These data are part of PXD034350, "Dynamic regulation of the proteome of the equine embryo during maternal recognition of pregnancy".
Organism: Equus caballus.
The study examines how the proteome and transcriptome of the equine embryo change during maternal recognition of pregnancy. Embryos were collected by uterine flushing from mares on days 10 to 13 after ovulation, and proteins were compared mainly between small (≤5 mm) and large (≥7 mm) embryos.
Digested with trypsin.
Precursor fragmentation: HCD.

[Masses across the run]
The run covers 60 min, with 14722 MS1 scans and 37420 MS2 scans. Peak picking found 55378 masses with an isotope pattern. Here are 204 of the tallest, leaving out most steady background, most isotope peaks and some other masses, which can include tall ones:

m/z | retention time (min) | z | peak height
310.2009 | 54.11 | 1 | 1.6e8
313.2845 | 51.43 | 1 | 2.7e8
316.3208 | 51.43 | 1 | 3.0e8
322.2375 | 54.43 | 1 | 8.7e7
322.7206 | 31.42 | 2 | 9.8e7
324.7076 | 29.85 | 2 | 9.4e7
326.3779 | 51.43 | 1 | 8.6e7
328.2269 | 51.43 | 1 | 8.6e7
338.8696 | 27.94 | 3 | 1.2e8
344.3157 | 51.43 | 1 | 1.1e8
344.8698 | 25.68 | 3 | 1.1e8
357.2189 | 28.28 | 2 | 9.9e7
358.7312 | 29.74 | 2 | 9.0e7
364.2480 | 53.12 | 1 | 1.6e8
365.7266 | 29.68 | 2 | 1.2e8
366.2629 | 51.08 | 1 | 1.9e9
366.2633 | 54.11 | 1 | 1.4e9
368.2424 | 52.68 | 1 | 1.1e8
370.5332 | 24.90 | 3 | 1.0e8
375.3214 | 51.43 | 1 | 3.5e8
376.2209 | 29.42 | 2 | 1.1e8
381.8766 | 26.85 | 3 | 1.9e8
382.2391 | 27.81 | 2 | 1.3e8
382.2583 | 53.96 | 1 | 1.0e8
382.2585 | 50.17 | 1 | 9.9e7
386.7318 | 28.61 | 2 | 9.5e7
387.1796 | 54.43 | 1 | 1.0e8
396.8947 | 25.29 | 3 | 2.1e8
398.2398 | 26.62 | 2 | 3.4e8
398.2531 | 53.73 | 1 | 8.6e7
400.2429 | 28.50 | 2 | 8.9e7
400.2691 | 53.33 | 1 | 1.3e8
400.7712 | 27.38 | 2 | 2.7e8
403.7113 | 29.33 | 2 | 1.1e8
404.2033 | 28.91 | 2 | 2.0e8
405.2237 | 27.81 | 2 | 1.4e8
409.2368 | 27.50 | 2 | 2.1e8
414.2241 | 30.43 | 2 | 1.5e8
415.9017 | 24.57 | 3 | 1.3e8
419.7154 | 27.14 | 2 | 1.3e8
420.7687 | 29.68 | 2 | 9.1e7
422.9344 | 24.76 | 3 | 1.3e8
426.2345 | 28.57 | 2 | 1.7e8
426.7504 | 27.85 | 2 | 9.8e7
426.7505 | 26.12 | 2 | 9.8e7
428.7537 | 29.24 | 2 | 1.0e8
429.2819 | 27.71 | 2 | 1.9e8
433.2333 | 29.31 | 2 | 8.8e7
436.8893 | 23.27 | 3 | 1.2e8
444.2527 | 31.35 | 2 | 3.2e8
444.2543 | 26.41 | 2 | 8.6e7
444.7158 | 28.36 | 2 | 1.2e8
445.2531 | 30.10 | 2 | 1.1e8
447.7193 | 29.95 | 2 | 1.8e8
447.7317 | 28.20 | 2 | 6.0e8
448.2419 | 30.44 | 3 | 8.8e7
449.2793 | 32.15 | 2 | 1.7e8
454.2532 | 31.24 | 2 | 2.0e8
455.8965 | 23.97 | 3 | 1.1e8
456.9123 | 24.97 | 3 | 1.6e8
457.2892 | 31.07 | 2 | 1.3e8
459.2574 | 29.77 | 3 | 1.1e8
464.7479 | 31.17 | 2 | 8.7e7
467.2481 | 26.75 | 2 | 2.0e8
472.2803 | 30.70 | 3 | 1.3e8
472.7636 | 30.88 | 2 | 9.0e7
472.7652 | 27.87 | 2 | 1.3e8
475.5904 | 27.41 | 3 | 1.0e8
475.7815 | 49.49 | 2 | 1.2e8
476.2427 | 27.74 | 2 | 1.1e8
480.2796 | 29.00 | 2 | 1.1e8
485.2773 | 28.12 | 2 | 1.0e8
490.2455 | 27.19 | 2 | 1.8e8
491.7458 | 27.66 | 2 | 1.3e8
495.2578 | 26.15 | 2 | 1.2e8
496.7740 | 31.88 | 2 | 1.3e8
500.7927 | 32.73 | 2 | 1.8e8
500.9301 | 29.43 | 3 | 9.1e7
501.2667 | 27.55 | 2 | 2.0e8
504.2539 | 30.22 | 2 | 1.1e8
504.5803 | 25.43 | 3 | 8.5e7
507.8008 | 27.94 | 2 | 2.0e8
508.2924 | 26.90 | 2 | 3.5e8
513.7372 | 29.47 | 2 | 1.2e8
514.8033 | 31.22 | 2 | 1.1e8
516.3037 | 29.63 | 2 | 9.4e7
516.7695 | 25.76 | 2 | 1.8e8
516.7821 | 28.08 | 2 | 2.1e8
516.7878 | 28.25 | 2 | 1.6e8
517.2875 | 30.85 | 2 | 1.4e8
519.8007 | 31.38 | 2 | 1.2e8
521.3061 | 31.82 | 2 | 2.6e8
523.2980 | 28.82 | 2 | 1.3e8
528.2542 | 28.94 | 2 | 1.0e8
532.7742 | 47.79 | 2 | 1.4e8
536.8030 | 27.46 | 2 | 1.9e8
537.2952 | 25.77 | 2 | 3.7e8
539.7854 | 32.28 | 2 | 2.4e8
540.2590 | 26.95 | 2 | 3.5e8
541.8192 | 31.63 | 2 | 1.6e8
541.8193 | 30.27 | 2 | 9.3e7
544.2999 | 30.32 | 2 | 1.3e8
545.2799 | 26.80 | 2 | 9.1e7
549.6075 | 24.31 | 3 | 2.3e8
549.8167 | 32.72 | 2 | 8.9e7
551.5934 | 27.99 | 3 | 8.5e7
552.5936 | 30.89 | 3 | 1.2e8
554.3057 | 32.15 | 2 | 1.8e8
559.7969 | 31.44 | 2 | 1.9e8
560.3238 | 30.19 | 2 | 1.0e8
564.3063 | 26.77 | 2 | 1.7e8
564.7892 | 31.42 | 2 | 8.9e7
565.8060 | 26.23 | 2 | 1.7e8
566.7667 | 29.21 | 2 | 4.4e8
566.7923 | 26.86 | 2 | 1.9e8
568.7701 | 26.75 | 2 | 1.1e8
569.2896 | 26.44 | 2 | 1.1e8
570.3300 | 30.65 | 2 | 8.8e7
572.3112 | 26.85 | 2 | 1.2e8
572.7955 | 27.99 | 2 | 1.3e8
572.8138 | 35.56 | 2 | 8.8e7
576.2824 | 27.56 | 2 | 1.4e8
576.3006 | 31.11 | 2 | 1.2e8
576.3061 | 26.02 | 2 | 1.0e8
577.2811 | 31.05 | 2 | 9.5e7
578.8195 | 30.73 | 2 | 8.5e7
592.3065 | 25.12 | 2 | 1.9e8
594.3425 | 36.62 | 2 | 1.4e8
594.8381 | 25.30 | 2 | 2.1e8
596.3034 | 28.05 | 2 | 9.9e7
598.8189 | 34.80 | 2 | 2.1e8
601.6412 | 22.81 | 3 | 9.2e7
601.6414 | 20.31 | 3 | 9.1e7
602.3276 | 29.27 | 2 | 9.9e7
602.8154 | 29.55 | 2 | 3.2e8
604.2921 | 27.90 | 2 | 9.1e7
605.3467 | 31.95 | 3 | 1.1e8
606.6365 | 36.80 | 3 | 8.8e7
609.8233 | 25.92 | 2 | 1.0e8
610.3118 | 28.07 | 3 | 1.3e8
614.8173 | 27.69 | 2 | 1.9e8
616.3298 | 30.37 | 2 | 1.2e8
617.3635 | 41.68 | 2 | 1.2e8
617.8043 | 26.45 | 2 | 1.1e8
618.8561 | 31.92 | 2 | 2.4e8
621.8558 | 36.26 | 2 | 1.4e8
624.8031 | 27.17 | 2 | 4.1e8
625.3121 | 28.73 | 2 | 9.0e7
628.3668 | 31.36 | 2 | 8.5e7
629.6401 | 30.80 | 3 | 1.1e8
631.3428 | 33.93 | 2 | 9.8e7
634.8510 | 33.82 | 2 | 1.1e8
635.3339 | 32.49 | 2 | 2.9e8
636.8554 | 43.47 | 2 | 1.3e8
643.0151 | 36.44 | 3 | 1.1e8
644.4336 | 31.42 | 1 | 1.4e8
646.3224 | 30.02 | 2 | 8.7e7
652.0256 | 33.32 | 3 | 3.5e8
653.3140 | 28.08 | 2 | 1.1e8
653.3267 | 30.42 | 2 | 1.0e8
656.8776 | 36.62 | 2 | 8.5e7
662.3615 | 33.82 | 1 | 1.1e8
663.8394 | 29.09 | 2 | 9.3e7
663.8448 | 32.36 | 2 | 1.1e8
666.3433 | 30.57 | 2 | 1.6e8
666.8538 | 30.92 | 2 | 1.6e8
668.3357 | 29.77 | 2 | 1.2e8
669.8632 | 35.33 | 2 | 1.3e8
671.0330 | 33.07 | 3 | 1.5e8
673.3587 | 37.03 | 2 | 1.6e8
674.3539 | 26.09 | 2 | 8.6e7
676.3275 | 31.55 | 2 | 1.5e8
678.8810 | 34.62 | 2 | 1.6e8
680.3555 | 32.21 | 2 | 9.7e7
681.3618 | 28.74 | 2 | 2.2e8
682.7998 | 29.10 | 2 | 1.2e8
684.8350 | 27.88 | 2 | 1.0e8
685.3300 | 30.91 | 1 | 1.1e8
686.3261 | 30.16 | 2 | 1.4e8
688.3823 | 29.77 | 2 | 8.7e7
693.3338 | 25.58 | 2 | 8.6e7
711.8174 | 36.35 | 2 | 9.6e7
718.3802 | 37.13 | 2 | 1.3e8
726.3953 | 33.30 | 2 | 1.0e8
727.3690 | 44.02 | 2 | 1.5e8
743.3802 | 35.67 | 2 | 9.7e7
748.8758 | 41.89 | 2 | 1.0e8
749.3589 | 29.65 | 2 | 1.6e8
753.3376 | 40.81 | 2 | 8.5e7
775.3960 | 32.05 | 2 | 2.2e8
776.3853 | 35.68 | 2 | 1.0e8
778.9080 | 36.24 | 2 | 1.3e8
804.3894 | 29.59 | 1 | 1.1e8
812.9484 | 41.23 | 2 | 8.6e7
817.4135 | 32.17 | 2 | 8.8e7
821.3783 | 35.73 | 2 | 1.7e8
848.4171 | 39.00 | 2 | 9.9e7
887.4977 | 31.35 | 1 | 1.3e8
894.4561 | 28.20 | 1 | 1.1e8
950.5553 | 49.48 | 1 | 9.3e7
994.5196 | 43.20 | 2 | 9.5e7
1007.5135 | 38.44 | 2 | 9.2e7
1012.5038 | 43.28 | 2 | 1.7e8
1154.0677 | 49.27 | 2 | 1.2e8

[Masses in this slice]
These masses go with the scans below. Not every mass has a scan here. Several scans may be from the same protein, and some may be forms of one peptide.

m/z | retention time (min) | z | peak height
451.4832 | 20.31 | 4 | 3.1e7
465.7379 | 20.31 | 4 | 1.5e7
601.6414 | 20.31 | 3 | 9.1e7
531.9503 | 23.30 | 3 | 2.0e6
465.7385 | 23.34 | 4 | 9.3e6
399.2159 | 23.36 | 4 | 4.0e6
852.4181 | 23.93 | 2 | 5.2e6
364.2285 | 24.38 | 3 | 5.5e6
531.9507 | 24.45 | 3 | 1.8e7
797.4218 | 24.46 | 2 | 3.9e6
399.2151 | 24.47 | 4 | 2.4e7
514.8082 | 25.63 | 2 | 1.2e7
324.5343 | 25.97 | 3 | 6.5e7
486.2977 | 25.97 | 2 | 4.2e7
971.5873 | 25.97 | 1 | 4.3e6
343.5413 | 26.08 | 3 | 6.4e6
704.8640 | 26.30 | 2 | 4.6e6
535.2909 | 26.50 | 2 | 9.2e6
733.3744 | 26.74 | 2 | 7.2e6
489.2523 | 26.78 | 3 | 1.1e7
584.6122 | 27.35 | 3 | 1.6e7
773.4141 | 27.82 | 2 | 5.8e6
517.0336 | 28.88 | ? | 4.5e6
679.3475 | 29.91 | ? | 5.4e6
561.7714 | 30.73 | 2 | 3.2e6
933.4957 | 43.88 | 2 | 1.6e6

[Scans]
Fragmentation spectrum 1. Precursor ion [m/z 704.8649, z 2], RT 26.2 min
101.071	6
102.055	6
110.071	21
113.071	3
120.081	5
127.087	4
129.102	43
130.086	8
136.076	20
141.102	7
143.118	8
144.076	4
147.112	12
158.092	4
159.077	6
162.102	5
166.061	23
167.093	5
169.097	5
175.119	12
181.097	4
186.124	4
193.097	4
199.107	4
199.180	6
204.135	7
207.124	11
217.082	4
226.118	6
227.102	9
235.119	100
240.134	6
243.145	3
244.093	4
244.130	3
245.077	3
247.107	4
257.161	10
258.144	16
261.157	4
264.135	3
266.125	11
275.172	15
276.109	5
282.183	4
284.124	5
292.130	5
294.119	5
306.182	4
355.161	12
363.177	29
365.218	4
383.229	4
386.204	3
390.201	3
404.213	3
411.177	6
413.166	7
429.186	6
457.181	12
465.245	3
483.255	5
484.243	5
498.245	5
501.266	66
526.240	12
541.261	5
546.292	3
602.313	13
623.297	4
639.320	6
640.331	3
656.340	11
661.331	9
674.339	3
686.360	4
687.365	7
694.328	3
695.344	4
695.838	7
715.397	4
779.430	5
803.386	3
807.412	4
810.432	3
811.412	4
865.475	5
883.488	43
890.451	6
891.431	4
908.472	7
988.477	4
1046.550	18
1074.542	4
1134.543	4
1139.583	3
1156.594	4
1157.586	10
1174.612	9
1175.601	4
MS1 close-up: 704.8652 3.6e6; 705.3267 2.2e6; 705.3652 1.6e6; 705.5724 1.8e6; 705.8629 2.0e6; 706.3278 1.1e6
Proposed peptides:
- PHQYPALTPEQK [0.99]
Fragment ions:
m/z 147.112: y1+
m/z 275.172: y2+
m/z 404.213: y3+
m/z 501.266: y4+
m/z 602.313: y5+
m/z 715.397: y6+
m/z 883.488: y8+
m/z 1046.550: y9+
m/z 1174.612: y10+
m/z 656.340: y11++
m/z 235.119: b2+
m/z 363.177: b3+
m/z 526.240: b4+
m/z 623.297: b5+
m/z 694.328: b6+
m/z 807.412: b7+
m/z 908.472: b8+
m/z 129.102: y1-H2O+
m/z 130.086: y1-NH3+
m/z 257.161: y2-H2O+
m/z 258.144: y2-NH3+
m/z 386.204: y3-H2O+
m/z 483.255: y4-H2O+
m/z 484.243: y4-NH3+
m/z 865.475: y8-H2O+
m/z 1156.594: y10-H2O+
m/z 1157.586: y10-NH3+
m/z 890.451: b8-H2O+
m/z 891.431: b8-NH3+
m/z 207.124: a2+
m/z 498.245: a4+
m/z 141.102: PA-CO internal
m/z 169.097: PA internal
m/z 181.097: TP-H2O internal
m/z 199.107: TP internal
m/z 227.102: PE internal
m/z 264.135: QY-CO internal
m/z 266.125: HQ internal
m/z 282.183: PAL internal
m/z 292.130: QY internal
m/z 355.161: PEQ internal
m/z 383.229: PALT internal
m/z 429.186: HQY internal
m/z 101.071: imm Q
m/z 102.055: imm E
m/z 110.071: imm H
m/z 136.076: imm Y

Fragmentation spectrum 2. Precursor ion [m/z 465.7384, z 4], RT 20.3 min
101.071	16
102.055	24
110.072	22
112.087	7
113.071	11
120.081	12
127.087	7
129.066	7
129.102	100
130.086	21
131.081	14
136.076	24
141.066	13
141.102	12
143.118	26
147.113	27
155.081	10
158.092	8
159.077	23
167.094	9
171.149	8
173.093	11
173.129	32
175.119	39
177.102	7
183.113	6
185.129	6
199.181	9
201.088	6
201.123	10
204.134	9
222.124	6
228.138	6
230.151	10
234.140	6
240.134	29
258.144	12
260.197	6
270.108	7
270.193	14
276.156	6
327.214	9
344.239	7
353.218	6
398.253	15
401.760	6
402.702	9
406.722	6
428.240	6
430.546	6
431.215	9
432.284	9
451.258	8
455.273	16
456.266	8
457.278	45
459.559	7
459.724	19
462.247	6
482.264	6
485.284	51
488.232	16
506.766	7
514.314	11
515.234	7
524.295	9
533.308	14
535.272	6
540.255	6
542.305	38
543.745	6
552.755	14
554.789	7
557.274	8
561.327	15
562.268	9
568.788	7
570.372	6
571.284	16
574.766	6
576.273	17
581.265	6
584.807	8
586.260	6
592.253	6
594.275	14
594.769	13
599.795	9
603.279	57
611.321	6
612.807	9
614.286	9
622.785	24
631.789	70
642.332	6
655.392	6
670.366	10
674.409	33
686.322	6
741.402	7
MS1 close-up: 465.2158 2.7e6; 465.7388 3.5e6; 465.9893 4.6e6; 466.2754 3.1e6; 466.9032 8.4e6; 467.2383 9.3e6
Proposed peptides:
- RLQSIGTE[Carbamidomethyl]NTEENRR [0.40]
- [Carbamidomethyl]-RLQSIGTENTEENRR [0.25]
The doubt is over which residue is modified.
Fragment ions, assuming the first:
m/z 175.119: y1+
m/z 402.702: y6++
m/z 459.724: y7++
m/z 552.755: y8++
m/z 603.279: y9++
m/z 631.789: y10++
m/z 488.232: y12+++
m/z 270.193: b2+
m/z 398.253: b3+
m/z 485.284: b4+
m/z 655.392: b6+
m/z 158.092: y1-NH3+
m/z 428.240: y3-NH3+
m/z 557.274: y4-NH3+
m/z 686.322: y5-NH3+
m/z 594.275: y9-H2O++
m/z 594.769: y9-NH3++
m/z 622.785: y10-H2O++
m/z 127.087: b2-NH3++
m/z 234.140: b4-H2O++
m/z 240.134: SIG-H2O internal
m/z 258.144: SIG internal
m/z 101.071: imm Q
m/z 102.055: imm E
m/z 112.087: imm R-NH3

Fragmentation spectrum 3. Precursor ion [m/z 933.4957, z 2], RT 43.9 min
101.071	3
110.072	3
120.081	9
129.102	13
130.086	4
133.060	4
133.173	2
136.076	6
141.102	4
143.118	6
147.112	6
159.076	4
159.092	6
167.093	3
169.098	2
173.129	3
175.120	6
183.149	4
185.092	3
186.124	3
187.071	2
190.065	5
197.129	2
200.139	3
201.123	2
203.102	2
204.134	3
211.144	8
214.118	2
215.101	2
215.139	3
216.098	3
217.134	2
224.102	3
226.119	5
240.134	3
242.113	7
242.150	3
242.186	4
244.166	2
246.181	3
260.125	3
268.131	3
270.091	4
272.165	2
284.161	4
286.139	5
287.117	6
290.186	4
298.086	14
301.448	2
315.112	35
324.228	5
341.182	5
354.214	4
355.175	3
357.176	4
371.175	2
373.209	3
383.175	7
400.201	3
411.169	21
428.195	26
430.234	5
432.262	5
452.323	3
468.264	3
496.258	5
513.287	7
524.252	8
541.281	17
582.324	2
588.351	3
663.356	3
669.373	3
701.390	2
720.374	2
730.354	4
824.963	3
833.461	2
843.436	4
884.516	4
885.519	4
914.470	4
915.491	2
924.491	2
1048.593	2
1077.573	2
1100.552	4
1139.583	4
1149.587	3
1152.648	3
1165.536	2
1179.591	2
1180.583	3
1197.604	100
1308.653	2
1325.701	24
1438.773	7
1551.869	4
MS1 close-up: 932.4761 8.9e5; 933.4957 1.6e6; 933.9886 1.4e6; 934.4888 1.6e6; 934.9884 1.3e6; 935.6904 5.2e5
Proposed peptides:
- [Carbamidomethyl]-C[Carbamidomethyl]PLLKPWALTFSYGR [0.90]
Fragment ions:
m/z 175.120: y1+
m/z 730.354: y6+
m/z 843.436: y7+
m/z 914.470: y8+
m/z 1100.552: y9+
m/z 1197.604: y10+
m/z 1325.701: y11+
m/z 663.356: y11++
m/z 1438.773: y12+
m/z 1551.869: y13+
m/z 824.963: y14++
m/z 315.112: b2+
m/z 428.195: b3+
m/z 541.281: b4+
m/z 669.373: b5+
m/z 1179.591: y10-H2O+
m/z 1180.583: y10-NH3+
m/z 190.065: a1+
m/z 287.117: a2+
m/z 400.201: a3+
m/z 513.287: a4+
m/z 924.491: prec-H2O++
m/z 183.149: PL-CO internal
m/z 197.129: LT-H2O internal
m/z 211.144: PL internal
m/z 215.139: LT internal
m/z 242.186: LK internal
m/z 324.228: PLL internal
m/z 355.175: PWA internal
m/z 452.323: PLLK internal
m/z 468.264: PWAL internal
m/z 120.081: imm F
m/z 136.076: imm Y
m/z 159.092: imm W

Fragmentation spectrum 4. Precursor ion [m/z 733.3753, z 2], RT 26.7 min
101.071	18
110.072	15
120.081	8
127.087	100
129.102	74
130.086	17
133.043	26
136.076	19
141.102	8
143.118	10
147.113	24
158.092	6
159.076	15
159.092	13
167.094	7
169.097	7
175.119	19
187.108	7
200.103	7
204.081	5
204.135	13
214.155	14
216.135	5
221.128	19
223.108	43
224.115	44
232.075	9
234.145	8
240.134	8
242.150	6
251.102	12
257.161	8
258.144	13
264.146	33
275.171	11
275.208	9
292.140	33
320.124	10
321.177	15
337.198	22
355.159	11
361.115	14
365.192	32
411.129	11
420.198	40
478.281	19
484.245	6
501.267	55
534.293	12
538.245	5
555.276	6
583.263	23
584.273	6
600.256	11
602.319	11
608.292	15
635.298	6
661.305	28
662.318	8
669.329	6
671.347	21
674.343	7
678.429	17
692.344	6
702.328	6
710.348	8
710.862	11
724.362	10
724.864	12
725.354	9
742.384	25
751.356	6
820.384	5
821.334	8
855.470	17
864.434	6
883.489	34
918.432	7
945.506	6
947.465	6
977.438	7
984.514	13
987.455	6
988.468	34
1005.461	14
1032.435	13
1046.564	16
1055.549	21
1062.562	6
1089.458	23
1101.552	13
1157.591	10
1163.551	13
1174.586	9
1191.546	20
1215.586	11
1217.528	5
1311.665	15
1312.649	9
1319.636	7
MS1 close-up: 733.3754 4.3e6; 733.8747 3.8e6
Against scan 1, this peptide measures about 57.02 Da heavier. Recurring here: that scan's y1+, y2+, y4+, y5+, y8+ and y9+. Shifted by that mass: that scan's b2+ to 292.140, b3+ to 420.198, b4+ to 583.263, b6+ to 751.356, b7+ to 864.434.
Proposed peptides:
- [Carbamidomethyl]-PHQYPALTPEQK [0.75]
- PH[Carbamidomethyl]QYPALTPEQK [0.15]
The doubt is over which residue is modified.
Fragment ions, assuming the first:
m/z 147.113: y1+
m/z 275.171: y2+
m/z 501.267: y4+
m/z 602.319: y5+
m/z 883.489: y8+
m/z 1046.564: y9+
m/z 1311.665: y11+
m/z 292.140: b2+
m/z 420.198: b3+
m/z 583.263: b4+
m/z 751.356: b6+
m/z 864.434: b7+
m/z 1319.636: b11+
m/z 129.102: y1-H2O+
m/z 130.086: y1-NH3+
m/z 257.161: y2-H2O+
m/z 258.144: y2-NH3+
m/z 484.245: y4-NH3+
m/z 1157.591: y10-NH3+
m/z 947.465: b8-H2O+
m/z 127.087: a1+
m/z 264.146: a2+
m/z 724.362: prec-H2O++
m/z 724.864: prec-NH3++
m/z 355.159: PEQ internal
m/z 101.071: imm Q
m/z 110.072: imm H
m/z 136.076: imm Y

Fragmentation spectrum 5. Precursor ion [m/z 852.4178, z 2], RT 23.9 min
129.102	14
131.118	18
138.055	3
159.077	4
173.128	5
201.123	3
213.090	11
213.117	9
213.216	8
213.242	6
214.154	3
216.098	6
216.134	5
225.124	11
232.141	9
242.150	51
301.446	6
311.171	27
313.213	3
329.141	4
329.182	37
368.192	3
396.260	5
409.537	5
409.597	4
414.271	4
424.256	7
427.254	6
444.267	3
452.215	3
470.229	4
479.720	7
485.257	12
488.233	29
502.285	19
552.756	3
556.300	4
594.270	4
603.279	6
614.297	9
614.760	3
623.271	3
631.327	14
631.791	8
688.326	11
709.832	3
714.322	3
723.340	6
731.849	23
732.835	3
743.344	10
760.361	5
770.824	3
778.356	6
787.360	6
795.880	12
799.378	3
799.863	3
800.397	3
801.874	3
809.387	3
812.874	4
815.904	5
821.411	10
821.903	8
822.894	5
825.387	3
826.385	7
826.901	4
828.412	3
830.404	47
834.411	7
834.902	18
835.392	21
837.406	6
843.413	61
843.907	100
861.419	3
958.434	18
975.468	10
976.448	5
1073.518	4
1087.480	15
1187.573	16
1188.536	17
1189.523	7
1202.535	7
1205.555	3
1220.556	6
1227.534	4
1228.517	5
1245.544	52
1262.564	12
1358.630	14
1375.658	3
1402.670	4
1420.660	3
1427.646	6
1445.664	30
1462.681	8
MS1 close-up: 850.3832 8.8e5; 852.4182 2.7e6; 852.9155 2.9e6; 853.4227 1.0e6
Proposed peptides: not identified

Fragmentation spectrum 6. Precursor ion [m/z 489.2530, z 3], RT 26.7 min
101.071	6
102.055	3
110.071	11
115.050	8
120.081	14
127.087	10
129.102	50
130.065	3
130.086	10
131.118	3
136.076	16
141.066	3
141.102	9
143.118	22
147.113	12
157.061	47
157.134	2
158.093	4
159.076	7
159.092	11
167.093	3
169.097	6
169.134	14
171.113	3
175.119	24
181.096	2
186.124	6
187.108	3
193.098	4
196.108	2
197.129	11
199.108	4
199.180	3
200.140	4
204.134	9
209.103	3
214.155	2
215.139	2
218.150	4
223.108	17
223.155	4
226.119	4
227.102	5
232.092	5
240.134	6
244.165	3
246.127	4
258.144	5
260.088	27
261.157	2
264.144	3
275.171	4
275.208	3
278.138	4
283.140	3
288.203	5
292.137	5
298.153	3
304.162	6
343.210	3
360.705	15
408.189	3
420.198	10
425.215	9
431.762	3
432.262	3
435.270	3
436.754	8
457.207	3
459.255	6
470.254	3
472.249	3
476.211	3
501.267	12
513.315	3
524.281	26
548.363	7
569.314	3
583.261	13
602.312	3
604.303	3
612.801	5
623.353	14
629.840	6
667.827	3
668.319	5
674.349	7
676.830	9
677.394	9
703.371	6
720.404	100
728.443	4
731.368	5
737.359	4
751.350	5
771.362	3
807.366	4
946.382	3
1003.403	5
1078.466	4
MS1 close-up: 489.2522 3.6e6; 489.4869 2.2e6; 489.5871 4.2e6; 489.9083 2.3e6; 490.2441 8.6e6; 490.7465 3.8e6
Proposed peptides:
- [Carbamidomethyl]-PHQYPALTPEQK [0.35]
- PH[Carbamidomethyl]QYPALTPEQK [0.05]
The doubt is over which residue is modified.
Fragment ions, assuming the first:
m/z 147.113: y1+
m/z 275.171: y2+
m/z 501.267: y4+
m/z 602.312: y5+
m/z 292.137: b2+
m/z 420.198: b3+
m/z 583.261: b4+
m/z 751.350: b6+
m/z 129.102: y1-H2O+
m/z 130.086: y1-NH3+
m/z 258.144: y2-NH3+
m/z 127.087: a1+
m/z 264.144: a2+
m/z 101.071: imm Q
m/z 102.055: imm E
m/z 110.071: imm H
m/z 136.076: imm Y

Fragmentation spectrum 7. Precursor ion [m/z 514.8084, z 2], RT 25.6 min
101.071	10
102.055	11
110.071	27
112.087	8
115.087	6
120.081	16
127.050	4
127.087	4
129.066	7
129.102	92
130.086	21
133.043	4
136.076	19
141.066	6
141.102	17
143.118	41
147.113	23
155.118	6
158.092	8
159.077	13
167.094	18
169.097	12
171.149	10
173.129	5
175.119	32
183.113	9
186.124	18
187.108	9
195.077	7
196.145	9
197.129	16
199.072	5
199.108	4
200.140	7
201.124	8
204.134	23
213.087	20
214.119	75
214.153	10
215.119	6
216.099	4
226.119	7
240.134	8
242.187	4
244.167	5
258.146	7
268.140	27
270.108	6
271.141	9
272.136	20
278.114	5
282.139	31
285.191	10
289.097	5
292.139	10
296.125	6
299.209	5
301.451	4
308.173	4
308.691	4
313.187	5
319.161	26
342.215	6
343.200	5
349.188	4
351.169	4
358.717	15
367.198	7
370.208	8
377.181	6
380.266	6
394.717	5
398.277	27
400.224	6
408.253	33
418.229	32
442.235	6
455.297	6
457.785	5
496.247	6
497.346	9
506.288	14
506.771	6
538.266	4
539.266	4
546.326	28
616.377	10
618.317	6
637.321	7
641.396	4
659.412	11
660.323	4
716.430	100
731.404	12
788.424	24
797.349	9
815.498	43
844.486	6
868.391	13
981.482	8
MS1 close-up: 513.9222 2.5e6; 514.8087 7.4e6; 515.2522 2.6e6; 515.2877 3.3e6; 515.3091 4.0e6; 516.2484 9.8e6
Proposed peptides:
- GGVVGIKVD[Carbamidomethyl]K [0.75]
Fragment ions:
m/z 147.113: y1+
m/z 319.161: y2+
m/z 418.229: y3+
m/z 546.326: y4+
m/z 659.412: y5+
m/z 716.430: y6+
m/z 358.717: y6++
m/z 815.498: y7+
m/z 408.253: y7++
m/z 457.785: y8++
m/z 214.119: b3+
m/z 313.187: b4+
m/z 370.208: b5+
m/z 129.102: y1-H2O+
m/z 130.086: y1-NH3+
m/z 641.396: y5-H2O+
m/z 186.124: a3+
m/z 285.191: a4+
m/z 342.215: a5+
m/z 299.209: GIK internal
m/z 398.277: VGIK internal

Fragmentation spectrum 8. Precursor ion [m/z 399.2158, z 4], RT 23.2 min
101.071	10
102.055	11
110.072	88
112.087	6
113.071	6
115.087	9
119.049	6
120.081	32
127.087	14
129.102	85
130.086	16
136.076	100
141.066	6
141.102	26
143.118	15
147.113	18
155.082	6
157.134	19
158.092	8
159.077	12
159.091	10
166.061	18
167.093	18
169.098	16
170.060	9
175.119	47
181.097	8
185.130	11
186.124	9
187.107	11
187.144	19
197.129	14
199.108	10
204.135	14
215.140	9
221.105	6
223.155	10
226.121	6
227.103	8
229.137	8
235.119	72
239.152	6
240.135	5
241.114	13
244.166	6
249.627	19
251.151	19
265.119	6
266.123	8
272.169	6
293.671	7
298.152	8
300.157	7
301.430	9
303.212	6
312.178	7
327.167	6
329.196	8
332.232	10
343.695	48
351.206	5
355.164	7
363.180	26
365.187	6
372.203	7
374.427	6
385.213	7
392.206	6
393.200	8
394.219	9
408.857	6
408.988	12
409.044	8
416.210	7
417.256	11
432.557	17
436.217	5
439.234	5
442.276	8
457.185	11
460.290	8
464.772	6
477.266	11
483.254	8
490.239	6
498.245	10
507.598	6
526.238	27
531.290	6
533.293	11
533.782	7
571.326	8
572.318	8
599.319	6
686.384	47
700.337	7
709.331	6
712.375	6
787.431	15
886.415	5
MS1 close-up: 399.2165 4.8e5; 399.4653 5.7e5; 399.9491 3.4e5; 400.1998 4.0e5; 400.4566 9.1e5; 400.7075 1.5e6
Relative to scan 1, the neutral mass is about 185.12 Da heavier. Recurring here: that scan's b2+, b3+, b4+ and y1+. Moved by the same mass: scan 1's y2+ to 460.290 (y3+ here), y4+ to 686.384 (y5+ here), y5+ to 787.431 (y6+ here).
Proposed peptides:
- PHQYPALTPEQK[Carbamidomethyl]K [0.85]
Fragment ions:
m/z 147.113: y1+
m/z 332.232: y2+
m/z 460.290: y3+
m/z 686.384: y5+
m/z 343.695: y5++
m/z 787.431: y6+
m/z 394.219: y6++
m/z 235.119: b2+
m/z 363.180: b3+
m/z 526.238: b4+
m/z 483.254: b12+++
m/z 129.102: y1-H2O+
m/z 130.086: y1-NH3+
m/z 442.276: y3-H2O+
m/z 571.326: y4-H2O+
m/z 385.213: y6-H2O++
m/z 498.245: a4+
m/z 355.164: PEQ internal
m/z 101.071: imm Q
m/z 102.055: imm E
m/z 110.072: imm H
m/z 136.076: imm Y

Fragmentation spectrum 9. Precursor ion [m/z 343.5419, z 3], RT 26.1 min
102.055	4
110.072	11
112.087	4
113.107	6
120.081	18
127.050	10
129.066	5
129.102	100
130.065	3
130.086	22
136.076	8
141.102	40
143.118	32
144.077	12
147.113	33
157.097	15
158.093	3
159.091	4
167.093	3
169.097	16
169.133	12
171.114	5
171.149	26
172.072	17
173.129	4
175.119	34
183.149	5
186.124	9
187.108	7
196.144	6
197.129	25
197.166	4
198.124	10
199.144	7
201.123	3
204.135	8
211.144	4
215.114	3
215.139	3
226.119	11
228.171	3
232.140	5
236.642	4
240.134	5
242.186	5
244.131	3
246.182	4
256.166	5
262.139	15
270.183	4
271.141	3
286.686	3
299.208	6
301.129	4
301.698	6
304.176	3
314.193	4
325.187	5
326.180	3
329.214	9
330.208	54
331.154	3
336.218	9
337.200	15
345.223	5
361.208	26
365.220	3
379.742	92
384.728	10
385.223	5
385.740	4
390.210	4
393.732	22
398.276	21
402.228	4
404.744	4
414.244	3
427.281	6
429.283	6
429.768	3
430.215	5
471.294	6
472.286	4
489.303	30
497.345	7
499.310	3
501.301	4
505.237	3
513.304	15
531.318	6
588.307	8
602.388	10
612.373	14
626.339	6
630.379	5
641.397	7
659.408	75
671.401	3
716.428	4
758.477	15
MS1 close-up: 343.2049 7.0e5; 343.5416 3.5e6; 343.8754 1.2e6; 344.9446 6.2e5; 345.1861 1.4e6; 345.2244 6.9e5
Proposed peptides: unidentified

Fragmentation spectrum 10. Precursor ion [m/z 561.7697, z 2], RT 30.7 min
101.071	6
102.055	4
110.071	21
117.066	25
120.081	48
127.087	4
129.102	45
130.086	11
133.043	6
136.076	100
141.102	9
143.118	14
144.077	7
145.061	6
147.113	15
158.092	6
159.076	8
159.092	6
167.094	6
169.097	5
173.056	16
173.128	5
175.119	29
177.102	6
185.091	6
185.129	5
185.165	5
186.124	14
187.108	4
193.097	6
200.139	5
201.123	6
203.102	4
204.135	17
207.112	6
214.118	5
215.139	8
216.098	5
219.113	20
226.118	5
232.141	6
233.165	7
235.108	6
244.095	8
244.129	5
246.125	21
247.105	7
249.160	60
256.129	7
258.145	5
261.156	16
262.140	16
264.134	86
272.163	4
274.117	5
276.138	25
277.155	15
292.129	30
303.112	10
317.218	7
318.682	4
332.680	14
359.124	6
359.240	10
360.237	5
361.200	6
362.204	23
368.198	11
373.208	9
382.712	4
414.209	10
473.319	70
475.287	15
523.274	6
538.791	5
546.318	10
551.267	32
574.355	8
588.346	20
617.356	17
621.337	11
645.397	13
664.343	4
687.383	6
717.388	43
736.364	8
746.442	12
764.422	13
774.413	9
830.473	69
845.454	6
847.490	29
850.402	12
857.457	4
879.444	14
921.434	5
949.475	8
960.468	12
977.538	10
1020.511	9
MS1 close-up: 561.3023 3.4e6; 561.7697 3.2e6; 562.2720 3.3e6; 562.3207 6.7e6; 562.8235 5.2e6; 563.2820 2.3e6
Proposed peptides:
- DGADFAK[Carbamidomethyl]WR [0.40]
Fragment ions:
m/z 175.119: y1+
m/z 361.200: y2+
m/z 546.318: y3+
m/z 617.356: y4+
m/z 764.422: y5+
m/z 382.712: y5++
m/z 879.444: y6+
m/z 173.056: b2+
m/z 244.095: b3+
m/z 359.124: b4+
m/z 158.092: y1-NH3+
m/z 145.061: a2+
m/z 216.098: a3+
m/z 120.081: imm F
m/z 159.092: imm W

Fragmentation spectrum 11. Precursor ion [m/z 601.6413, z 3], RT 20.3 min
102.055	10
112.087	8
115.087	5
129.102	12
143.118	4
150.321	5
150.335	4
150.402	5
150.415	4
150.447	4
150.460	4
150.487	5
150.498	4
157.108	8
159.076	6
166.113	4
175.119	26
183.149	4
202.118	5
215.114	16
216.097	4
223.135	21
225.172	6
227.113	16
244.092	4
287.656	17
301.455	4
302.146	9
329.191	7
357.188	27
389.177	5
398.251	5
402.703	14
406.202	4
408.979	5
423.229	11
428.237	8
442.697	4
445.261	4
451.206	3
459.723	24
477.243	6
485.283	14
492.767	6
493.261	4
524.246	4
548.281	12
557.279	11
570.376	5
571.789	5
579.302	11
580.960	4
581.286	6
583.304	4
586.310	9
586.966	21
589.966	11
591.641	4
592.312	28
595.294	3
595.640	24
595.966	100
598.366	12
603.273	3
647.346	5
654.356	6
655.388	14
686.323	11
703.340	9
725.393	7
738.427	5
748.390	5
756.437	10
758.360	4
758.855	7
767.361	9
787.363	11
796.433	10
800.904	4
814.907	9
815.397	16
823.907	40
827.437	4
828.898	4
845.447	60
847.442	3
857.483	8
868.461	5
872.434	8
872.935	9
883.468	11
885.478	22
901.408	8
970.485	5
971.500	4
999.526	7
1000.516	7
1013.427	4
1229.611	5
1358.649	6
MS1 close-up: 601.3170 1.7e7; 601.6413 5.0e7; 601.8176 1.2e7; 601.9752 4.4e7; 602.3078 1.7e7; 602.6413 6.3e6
Proposed peptides:
- RLQSIGTENTEENRR [0.99]
Fragment ions:
m/z 175.119: y1+
m/z 166.113: y2++
m/z 445.261: y3+
m/z 223.135: y3++
m/z 287.656: y4++
m/z 402.703: y6++
m/z 459.723: y7++
m/z 524.246: y8++
m/z 603.273: y10++
m/z 767.361: y13++
m/z 823.907: y14++
m/z 398.251: b3+
m/z 485.283: b4+
m/z 598.366: b5+
m/z 655.388: b6+
m/z 756.437: b7+
m/z 885.478: b8+
m/z 999.526: b9+
m/z 1229.611: b11+
m/z 1358.649: b12+
m/z 814.907: b14++
m/z 157.108: y1-H2O+
m/z 428.237: y3-NH3+
m/z 557.279: y4-NH3+
m/z 686.323: y5-NH3+
m/z 787.363: y6-NH3+
m/z 901.408: y7-NH3+
m/z 451.206: y7-NH3++
m/z 758.360: y13-H2O++
m/z 758.855: y13-NH3++
m/z 815.397: y14-NH3++
m/z 738.427: b7-H2O+
m/z 570.376: a5+
m/z 857.483: a8+
m/z 595.640: prec-H2O+++
m/z 595.966: prec-NH3+++
m/z 159.076: GT internal
m/z 216.097: QS internal
m/z 244.092: EN internal
m/z 102.055: imm E
m/z 112.087: imm R-NH3

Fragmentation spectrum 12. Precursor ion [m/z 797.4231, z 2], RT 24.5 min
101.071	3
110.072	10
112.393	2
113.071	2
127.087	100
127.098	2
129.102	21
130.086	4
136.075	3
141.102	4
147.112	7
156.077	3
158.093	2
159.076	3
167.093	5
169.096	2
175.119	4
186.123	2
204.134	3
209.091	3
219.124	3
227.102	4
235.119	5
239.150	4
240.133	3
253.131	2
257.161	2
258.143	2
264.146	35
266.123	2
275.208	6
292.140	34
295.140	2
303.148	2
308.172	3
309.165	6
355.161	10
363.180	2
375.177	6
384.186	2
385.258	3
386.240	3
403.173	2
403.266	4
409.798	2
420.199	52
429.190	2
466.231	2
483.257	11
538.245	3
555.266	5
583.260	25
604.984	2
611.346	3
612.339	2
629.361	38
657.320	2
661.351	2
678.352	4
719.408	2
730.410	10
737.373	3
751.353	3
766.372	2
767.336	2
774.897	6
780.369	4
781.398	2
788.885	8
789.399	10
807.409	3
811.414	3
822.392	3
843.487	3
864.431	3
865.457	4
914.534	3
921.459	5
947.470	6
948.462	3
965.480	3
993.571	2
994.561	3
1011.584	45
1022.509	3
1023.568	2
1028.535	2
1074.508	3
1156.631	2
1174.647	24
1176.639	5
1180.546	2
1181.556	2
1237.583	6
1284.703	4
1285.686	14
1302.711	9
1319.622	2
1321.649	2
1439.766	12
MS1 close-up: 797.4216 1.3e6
Proposed peptides:
- [Carbamidomethyl]-PHQYPALTPEQKK [0.85]
Fragment ions:
m/z 147.112: y1+
m/z 275.208: y2+
m/z 403.266: y3+
m/z 629.361: y5+
m/z 730.410: y6+
m/z 843.487: y7+
m/z 914.534: y8+
m/z 1011.584: y9+
m/z 1174.647: y10+
m/z 1302.711: y11+
m/z 1439.766: y12+
m/z 292.140: b2+
m/z 420.199: b3+
m/z 583.260: b4+
m/z 751.353: b6+
m/z 864.431: b7+
m/z 965.480: b8+
m/z 129.102: y1-H2O+
m/z 130.086: y1-NH3+
m/z 385.258: y3-H2O+
m/z 386.240: y3-NH3+
m/z 611.346: y5-H2O+
m/z 612.339: y5-NH3+
m/z 993.571: y9-H2O+
m/z 994.561: y9-NH3+
m/z 1156.631: y10-H2O+
m/z 1284.703: y11-H2O+
m/z 1285.686: y11-NH3+
m/z 403.173: b3-NH3+
m/z 947.470: b8-H2O+
m/z 948.462: b8-NH3+
m/z 127.087: a1+
m/z 264.146: a2+
m/z 555.266: a4+
m/z 141.102: PA-CO internal
m/z 169.096: PA internal
m/z 209.091: PE-H2O internal
m/z 227.102: PE internal
m/z 257.161: QK internal
m/z 266.123: HQ internal
m/z 355.161: PEQ internal
m/z 429.190: HQY internal
m/z 483.257: PEQK internal
m/z 101.071: imm Q
m/z 110.072: imm H
m/z 136.075: imm Y

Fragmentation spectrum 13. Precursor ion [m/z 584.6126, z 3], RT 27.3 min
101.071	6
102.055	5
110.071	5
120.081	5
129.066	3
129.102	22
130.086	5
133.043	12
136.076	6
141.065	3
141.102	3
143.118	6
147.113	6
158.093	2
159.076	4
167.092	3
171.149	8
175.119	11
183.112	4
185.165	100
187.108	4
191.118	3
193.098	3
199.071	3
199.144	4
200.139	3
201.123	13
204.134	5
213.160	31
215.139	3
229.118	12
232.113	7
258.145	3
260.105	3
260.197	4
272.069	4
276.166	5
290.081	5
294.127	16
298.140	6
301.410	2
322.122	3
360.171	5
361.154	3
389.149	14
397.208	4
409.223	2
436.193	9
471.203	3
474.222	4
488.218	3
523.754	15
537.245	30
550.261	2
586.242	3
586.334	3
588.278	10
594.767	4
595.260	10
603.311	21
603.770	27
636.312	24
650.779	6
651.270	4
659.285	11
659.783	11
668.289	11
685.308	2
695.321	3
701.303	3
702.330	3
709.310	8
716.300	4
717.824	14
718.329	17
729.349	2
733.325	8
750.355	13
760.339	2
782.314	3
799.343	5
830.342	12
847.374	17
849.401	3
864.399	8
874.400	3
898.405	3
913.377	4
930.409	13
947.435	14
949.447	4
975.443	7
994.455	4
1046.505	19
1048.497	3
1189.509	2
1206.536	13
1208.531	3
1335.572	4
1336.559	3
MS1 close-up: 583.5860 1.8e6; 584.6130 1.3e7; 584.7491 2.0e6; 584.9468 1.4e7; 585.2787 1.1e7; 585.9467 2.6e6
Proposed peptides: unidentified

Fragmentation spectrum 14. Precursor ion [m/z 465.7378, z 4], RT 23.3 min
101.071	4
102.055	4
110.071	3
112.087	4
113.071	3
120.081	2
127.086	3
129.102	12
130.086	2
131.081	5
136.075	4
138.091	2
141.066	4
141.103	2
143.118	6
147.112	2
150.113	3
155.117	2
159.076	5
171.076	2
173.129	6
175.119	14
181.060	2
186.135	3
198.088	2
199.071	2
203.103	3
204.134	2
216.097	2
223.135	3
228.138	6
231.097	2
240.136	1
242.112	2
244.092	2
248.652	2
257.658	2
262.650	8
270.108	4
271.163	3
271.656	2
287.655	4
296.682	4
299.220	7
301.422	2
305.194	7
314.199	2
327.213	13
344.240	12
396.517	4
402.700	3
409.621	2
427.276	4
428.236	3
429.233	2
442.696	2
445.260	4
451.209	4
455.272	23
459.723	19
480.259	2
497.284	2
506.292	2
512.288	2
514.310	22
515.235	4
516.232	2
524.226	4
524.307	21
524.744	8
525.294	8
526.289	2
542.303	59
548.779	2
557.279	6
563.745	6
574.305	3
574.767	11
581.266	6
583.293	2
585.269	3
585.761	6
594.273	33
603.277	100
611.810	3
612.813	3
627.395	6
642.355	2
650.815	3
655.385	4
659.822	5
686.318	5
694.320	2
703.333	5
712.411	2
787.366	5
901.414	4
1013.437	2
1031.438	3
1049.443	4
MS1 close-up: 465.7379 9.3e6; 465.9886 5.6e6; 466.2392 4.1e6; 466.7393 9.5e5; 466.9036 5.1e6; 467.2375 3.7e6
Relative to scan 11, the neutral mass is about 57.02 Da heavier. Shared peaks include scan 11's y1+, y3+, y3++, y4++, y6++, y7++ and y10++. Shifted by that mass: that scan's b3+ to 455.272, b4+ to 542.303, b5+ to 655.385, b6+ to 712.411.
Proposed peptides:
- [Carbamidomethyl]-RLQSIGTENTEENRR [0.70]
Fragment ions:
m/z 175.119: y1+
m/z 445.260: y3+
m/z 223.135: y3++
m/z 574.305: y4+
m/z 287.655: y4++
m/z 402.700: y6++
m/z 459.723: y7++
m/z 574.767: y9++
m/z 603.277: y10++
m/z 659.822: y11++
m/z 703.333: y12++
m/z 327.213: b2+
m/z 455.272: b3+
m/z 228.138: b3++
m/z 542.303: b4+
m/z 271.656: b4++
m/z 655.385: b5+
m/z 712.411: b6+
m/z 428.236: y3-NH3+
m/z 557.279: y4-NH3+
m/z 686.318: y5-NH3+
m/z 787.366: y6-NH3+
m/z 901.414: y7-NH3+
m/z 451.209: y7-NH3++
m/z 515.235: y8-H2O++
m/z 594.273: y10-H2O++
m/z 650.815: y11-H2O++
m/z 262.650: b4-H2O++
m/z 186.135: a1+
m/z 299.220: a2+
m/z 427.276: a3+
m/z 514.310: a4+
m/z 627.395: a5+
m/z 131.081: GT-CO internal
m/z 141.066: GT-H2O internal
m/z 159.076: GT internal
m/z 198.088: QS-H2O internal
m/z 203.103: TE-CO internal
m/z 216.097: QS internal
m/z 231.097: TE internal
m/z 244.092: EN internal
m/z 101.071: imm Q
m/z 102.055: imm E
m/z 112.087: imm R-NH3

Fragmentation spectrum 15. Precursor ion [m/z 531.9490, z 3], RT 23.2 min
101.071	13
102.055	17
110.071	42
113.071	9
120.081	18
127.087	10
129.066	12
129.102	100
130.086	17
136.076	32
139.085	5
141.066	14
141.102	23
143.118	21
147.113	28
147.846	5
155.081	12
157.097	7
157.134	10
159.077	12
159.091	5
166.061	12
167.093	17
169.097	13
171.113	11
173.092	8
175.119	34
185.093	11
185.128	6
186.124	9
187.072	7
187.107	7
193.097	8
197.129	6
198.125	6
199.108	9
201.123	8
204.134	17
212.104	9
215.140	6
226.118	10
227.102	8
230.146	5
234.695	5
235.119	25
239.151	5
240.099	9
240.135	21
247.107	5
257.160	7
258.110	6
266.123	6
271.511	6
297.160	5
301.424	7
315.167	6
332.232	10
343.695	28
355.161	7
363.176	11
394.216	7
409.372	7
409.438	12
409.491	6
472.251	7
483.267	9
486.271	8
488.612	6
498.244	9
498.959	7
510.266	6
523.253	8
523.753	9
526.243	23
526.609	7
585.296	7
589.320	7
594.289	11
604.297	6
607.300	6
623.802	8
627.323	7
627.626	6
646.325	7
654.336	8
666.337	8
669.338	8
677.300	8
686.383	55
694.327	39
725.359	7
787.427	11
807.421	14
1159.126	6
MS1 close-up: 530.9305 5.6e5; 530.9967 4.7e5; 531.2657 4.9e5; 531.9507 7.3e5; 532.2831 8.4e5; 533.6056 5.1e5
Same neutral mass as scan 8, in a different charge state and at about the same time. Shared peaks include scan 8's b3+, b4+, y1+, y2+, y5+, y5++, y6+ and y6++.
Proposed peptides:
- PHQYPALTPEQK[Carbamidomethyl]K [0.50]
- PHQYPALTPE[Carbamidomethyl]QKK [0.20]
The doubt is over which residue is modified.
Fragment ions, assuming the first:
m/z 147.113: y1+
m/z 332.232: y2+
m/z 589.320: y4+
m/z 686.383: y5+
m/z 343.695: y5++
m/z 787.427: y6+
m/z 394.216: y6++
m/z 486.271: y8++
m/z 235.119: b2+
m/z 363.176: b3+
m/z 526.243: b4+
m/z 694.327: b6+
m/z 807.421: b7+
m/z 129.102: y1-H2O+
m/z 130.086: y1-NH3+
m/z 677.300: b6-NH3+
m/z 498.244: a4+
m/z 666.337: a6+
m/z 355.161: PEQ internal
m/z 101.071: imm Q
m/z 102.055: imm E
m/z 110.071: imm H
m/z 136.076: imm Y

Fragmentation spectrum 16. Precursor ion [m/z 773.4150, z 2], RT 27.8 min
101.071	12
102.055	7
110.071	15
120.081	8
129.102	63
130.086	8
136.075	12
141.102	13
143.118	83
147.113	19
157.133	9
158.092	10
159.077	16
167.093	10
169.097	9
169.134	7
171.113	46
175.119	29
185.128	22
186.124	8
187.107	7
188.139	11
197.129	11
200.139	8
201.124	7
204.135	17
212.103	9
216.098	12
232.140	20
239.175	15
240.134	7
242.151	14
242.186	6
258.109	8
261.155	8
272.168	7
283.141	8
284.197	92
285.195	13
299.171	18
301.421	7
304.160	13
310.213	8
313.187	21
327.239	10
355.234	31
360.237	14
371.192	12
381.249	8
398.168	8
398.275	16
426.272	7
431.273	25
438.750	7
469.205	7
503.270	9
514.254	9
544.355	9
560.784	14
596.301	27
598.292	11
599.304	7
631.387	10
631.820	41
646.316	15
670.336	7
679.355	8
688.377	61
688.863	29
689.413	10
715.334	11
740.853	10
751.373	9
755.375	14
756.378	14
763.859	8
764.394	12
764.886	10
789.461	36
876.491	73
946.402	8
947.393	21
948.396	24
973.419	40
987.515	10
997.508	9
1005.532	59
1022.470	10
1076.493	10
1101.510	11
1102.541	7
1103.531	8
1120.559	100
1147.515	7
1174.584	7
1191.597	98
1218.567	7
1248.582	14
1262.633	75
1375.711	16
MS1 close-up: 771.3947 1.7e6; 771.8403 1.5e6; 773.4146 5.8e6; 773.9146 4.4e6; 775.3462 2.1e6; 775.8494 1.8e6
Proposed peptides:
- GILAADESTGSIAK[Carbamidomethyl]R [0.75]
Fragment ions:
m/z 175.119: y1+
m/z 360.237: y2+
m/z 431.273: y3+
m/z 544.355: y4+
m/z 631.387: y5+
m/z 789.461: y7+
m/z 876.491: y8+
m/z 438.750: y8++
m/z 1005.532: y9+
m/z 503.270: y9++
m/z 1120.559: y10+
m/z 560.784: y10++
m/z 1191.597: y11+
m/z 596.301: y11++
m/z 1262.633: y12+
m/z 631.820: y12++
m/z 1375.711: y13+
m/z 171.113: b2+
m/z 284.197: b3+
m/z 355.234: b4+
m/z 426.272: b5+
m/z 670.336: b7+
m/z 158.092: y1-NH3+
m/z 987.515: y9-H2O+
m/z 1102.541: y10-H2O+
m/z 1103.531: y10-NH3+
m/z 679.355: y13-H2O++
m/z 143.118: a2+
m/z 327.239: a4+
m/z 398.275: a5+
m/z 157.133: LA-CO internal
m/z 159.077: TG internal
m/z 185.128: LA internal
m/z 201.124: SI internal
m/z 258.109: AAD internal
m/z 371.192: LAAD internal
m/z 102.055: imm E

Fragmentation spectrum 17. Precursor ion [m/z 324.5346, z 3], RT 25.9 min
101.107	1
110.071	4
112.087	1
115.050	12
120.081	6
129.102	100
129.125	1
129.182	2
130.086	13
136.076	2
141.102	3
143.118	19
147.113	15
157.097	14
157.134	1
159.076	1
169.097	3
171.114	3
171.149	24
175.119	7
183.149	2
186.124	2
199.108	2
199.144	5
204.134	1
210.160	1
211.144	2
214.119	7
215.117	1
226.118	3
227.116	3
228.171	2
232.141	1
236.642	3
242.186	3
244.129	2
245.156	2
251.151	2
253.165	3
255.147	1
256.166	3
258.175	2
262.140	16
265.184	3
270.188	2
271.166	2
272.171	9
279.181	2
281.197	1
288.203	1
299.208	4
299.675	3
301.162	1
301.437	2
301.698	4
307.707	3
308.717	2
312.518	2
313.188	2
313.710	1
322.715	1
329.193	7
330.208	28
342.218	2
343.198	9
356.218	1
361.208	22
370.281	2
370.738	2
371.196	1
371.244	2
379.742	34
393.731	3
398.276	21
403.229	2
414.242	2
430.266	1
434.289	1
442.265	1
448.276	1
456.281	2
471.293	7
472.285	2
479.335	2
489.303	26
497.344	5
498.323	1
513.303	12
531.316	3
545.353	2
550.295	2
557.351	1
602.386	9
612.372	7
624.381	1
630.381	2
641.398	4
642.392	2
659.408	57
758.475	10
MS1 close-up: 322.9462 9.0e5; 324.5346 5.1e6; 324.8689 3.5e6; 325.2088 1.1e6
Proposed peptides:
- GGVVGIKVDK [0.99]
Fragment ions:
m/z 147.113: y1+
m/z 262.140: y2+
m/z 361.208: y3+
m/z 489.303: y4+
m/z 245.156: y4++
m/z 602.386: y5+
m/z 301.698: y5++
m/z 659.408: y6+
m/z 330.208: y6++
m/z 758.475: y7+
m/z 379.742: y7++
m/z 115.050: b2+
m/z 214.119: b3+
m/z 313.188: b4+
m/z 129.102: y1-H2O+
m/z 130.086: y1-NH3+
m/z 244.129: y2-H2O+
m/z 343.198: y3-H2O+
m/z 471.293: y4-H2O+
m/z 236.642: y4-NH3++
m/z 641.398: y6-H2O+
m/z 370.738: y7-H2O++
m/z 186.124: a3+
m/z 143.118: GI-CO internal
m/z 157.097: GV internal
m/z 171.114: GI internal
m/z 171.149: VV-CO internal
m/z 199.144: VV internal
m/z 228.171: KV internal
m/z 242.186: IK internal
m/z 256.166: GVV internal
m/z 299.208: GIK internal
m/z 398.276: VGIK internal
m/z 456.281: IKVD internal
m/z 101.107: imm K

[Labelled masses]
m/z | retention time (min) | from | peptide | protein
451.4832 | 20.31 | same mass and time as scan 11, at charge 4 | RLQSIGTENTEENRR | ALDOA
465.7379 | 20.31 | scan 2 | RLQSIGTE[Carbamidomethyl]NTEENRR (only a guess) | ALDOA, if the peptide is right
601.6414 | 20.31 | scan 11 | RLQSIGTENTEENRR | ALDOA
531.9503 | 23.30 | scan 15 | PHQYPALTPEQK[Carbamidomethyl]K (uncertain) | ALDOA, if the peptide is right
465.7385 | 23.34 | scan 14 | [Carbamidomethyl]-RLQSIGTENTEENRR (uncertain) | ALDOA, if the peptide is right
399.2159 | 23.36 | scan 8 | PHQYPALTPEQK[Carbamidomethyl]K | ALDOA
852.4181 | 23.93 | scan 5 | unassigned | -
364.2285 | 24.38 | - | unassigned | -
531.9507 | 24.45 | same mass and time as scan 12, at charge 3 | [Carbamidomethyl]-PHQYPALTPEQKK | ALDOA
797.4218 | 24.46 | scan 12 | [Carbamidomethyl]-PHQYPALTPEQKK | ALDOA
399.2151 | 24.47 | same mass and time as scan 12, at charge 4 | [Carbamidomethyl]-PHQYPALTPEQKK | ALDOA
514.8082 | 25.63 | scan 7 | GGVVGIKVD[Carbamidomethyl]K (uncertain) | ALDOA, if the peptide is right
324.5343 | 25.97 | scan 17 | GGVVGIKVDK | ALDOA
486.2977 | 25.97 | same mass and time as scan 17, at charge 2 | GGVVGIKVDK | ALDOA
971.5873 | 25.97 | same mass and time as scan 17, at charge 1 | GGVVGIKVDK | ALDOA
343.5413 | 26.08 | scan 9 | unassigned | -
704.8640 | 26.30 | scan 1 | PHQYPALTPEQK | ALDOA
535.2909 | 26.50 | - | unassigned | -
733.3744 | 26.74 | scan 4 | [Carbamidomethyl]-PHQYPALTPEQK (site uncertain) | ALDOA
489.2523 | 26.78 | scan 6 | [Carbamidomethyl]-PHQYPALTPEQK (only a guess) | ALDOA, if the peptide is right
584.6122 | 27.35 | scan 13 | unassigned | -
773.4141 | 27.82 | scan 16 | GILAADESTGSIAK[Carbamidomethyl]R (uncertain) | ALDOA, if the peptide is right
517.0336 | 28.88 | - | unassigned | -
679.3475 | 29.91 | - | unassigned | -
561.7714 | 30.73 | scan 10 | DGADFAK[Carbamidomethyl]WR (only a guess) | ALDOA, if the peptide is right
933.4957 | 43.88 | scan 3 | [Carbamidomethyl]-C[Carbamidomethyl]PLLKPWALTFSYGR | ALDOA

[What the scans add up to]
- Scans 1, 3, 4, 8, 11, 12 and 17: 5 peptides of Fructose-bisphosphate aldolase (ALDOA, A0A3Q2L254). These scans cover residues 46-58, 87-101, 146-155 and 334-348 of its 408 residues. Scans 2, 6, 7, 10, 14, 15 and 16 may belong here too.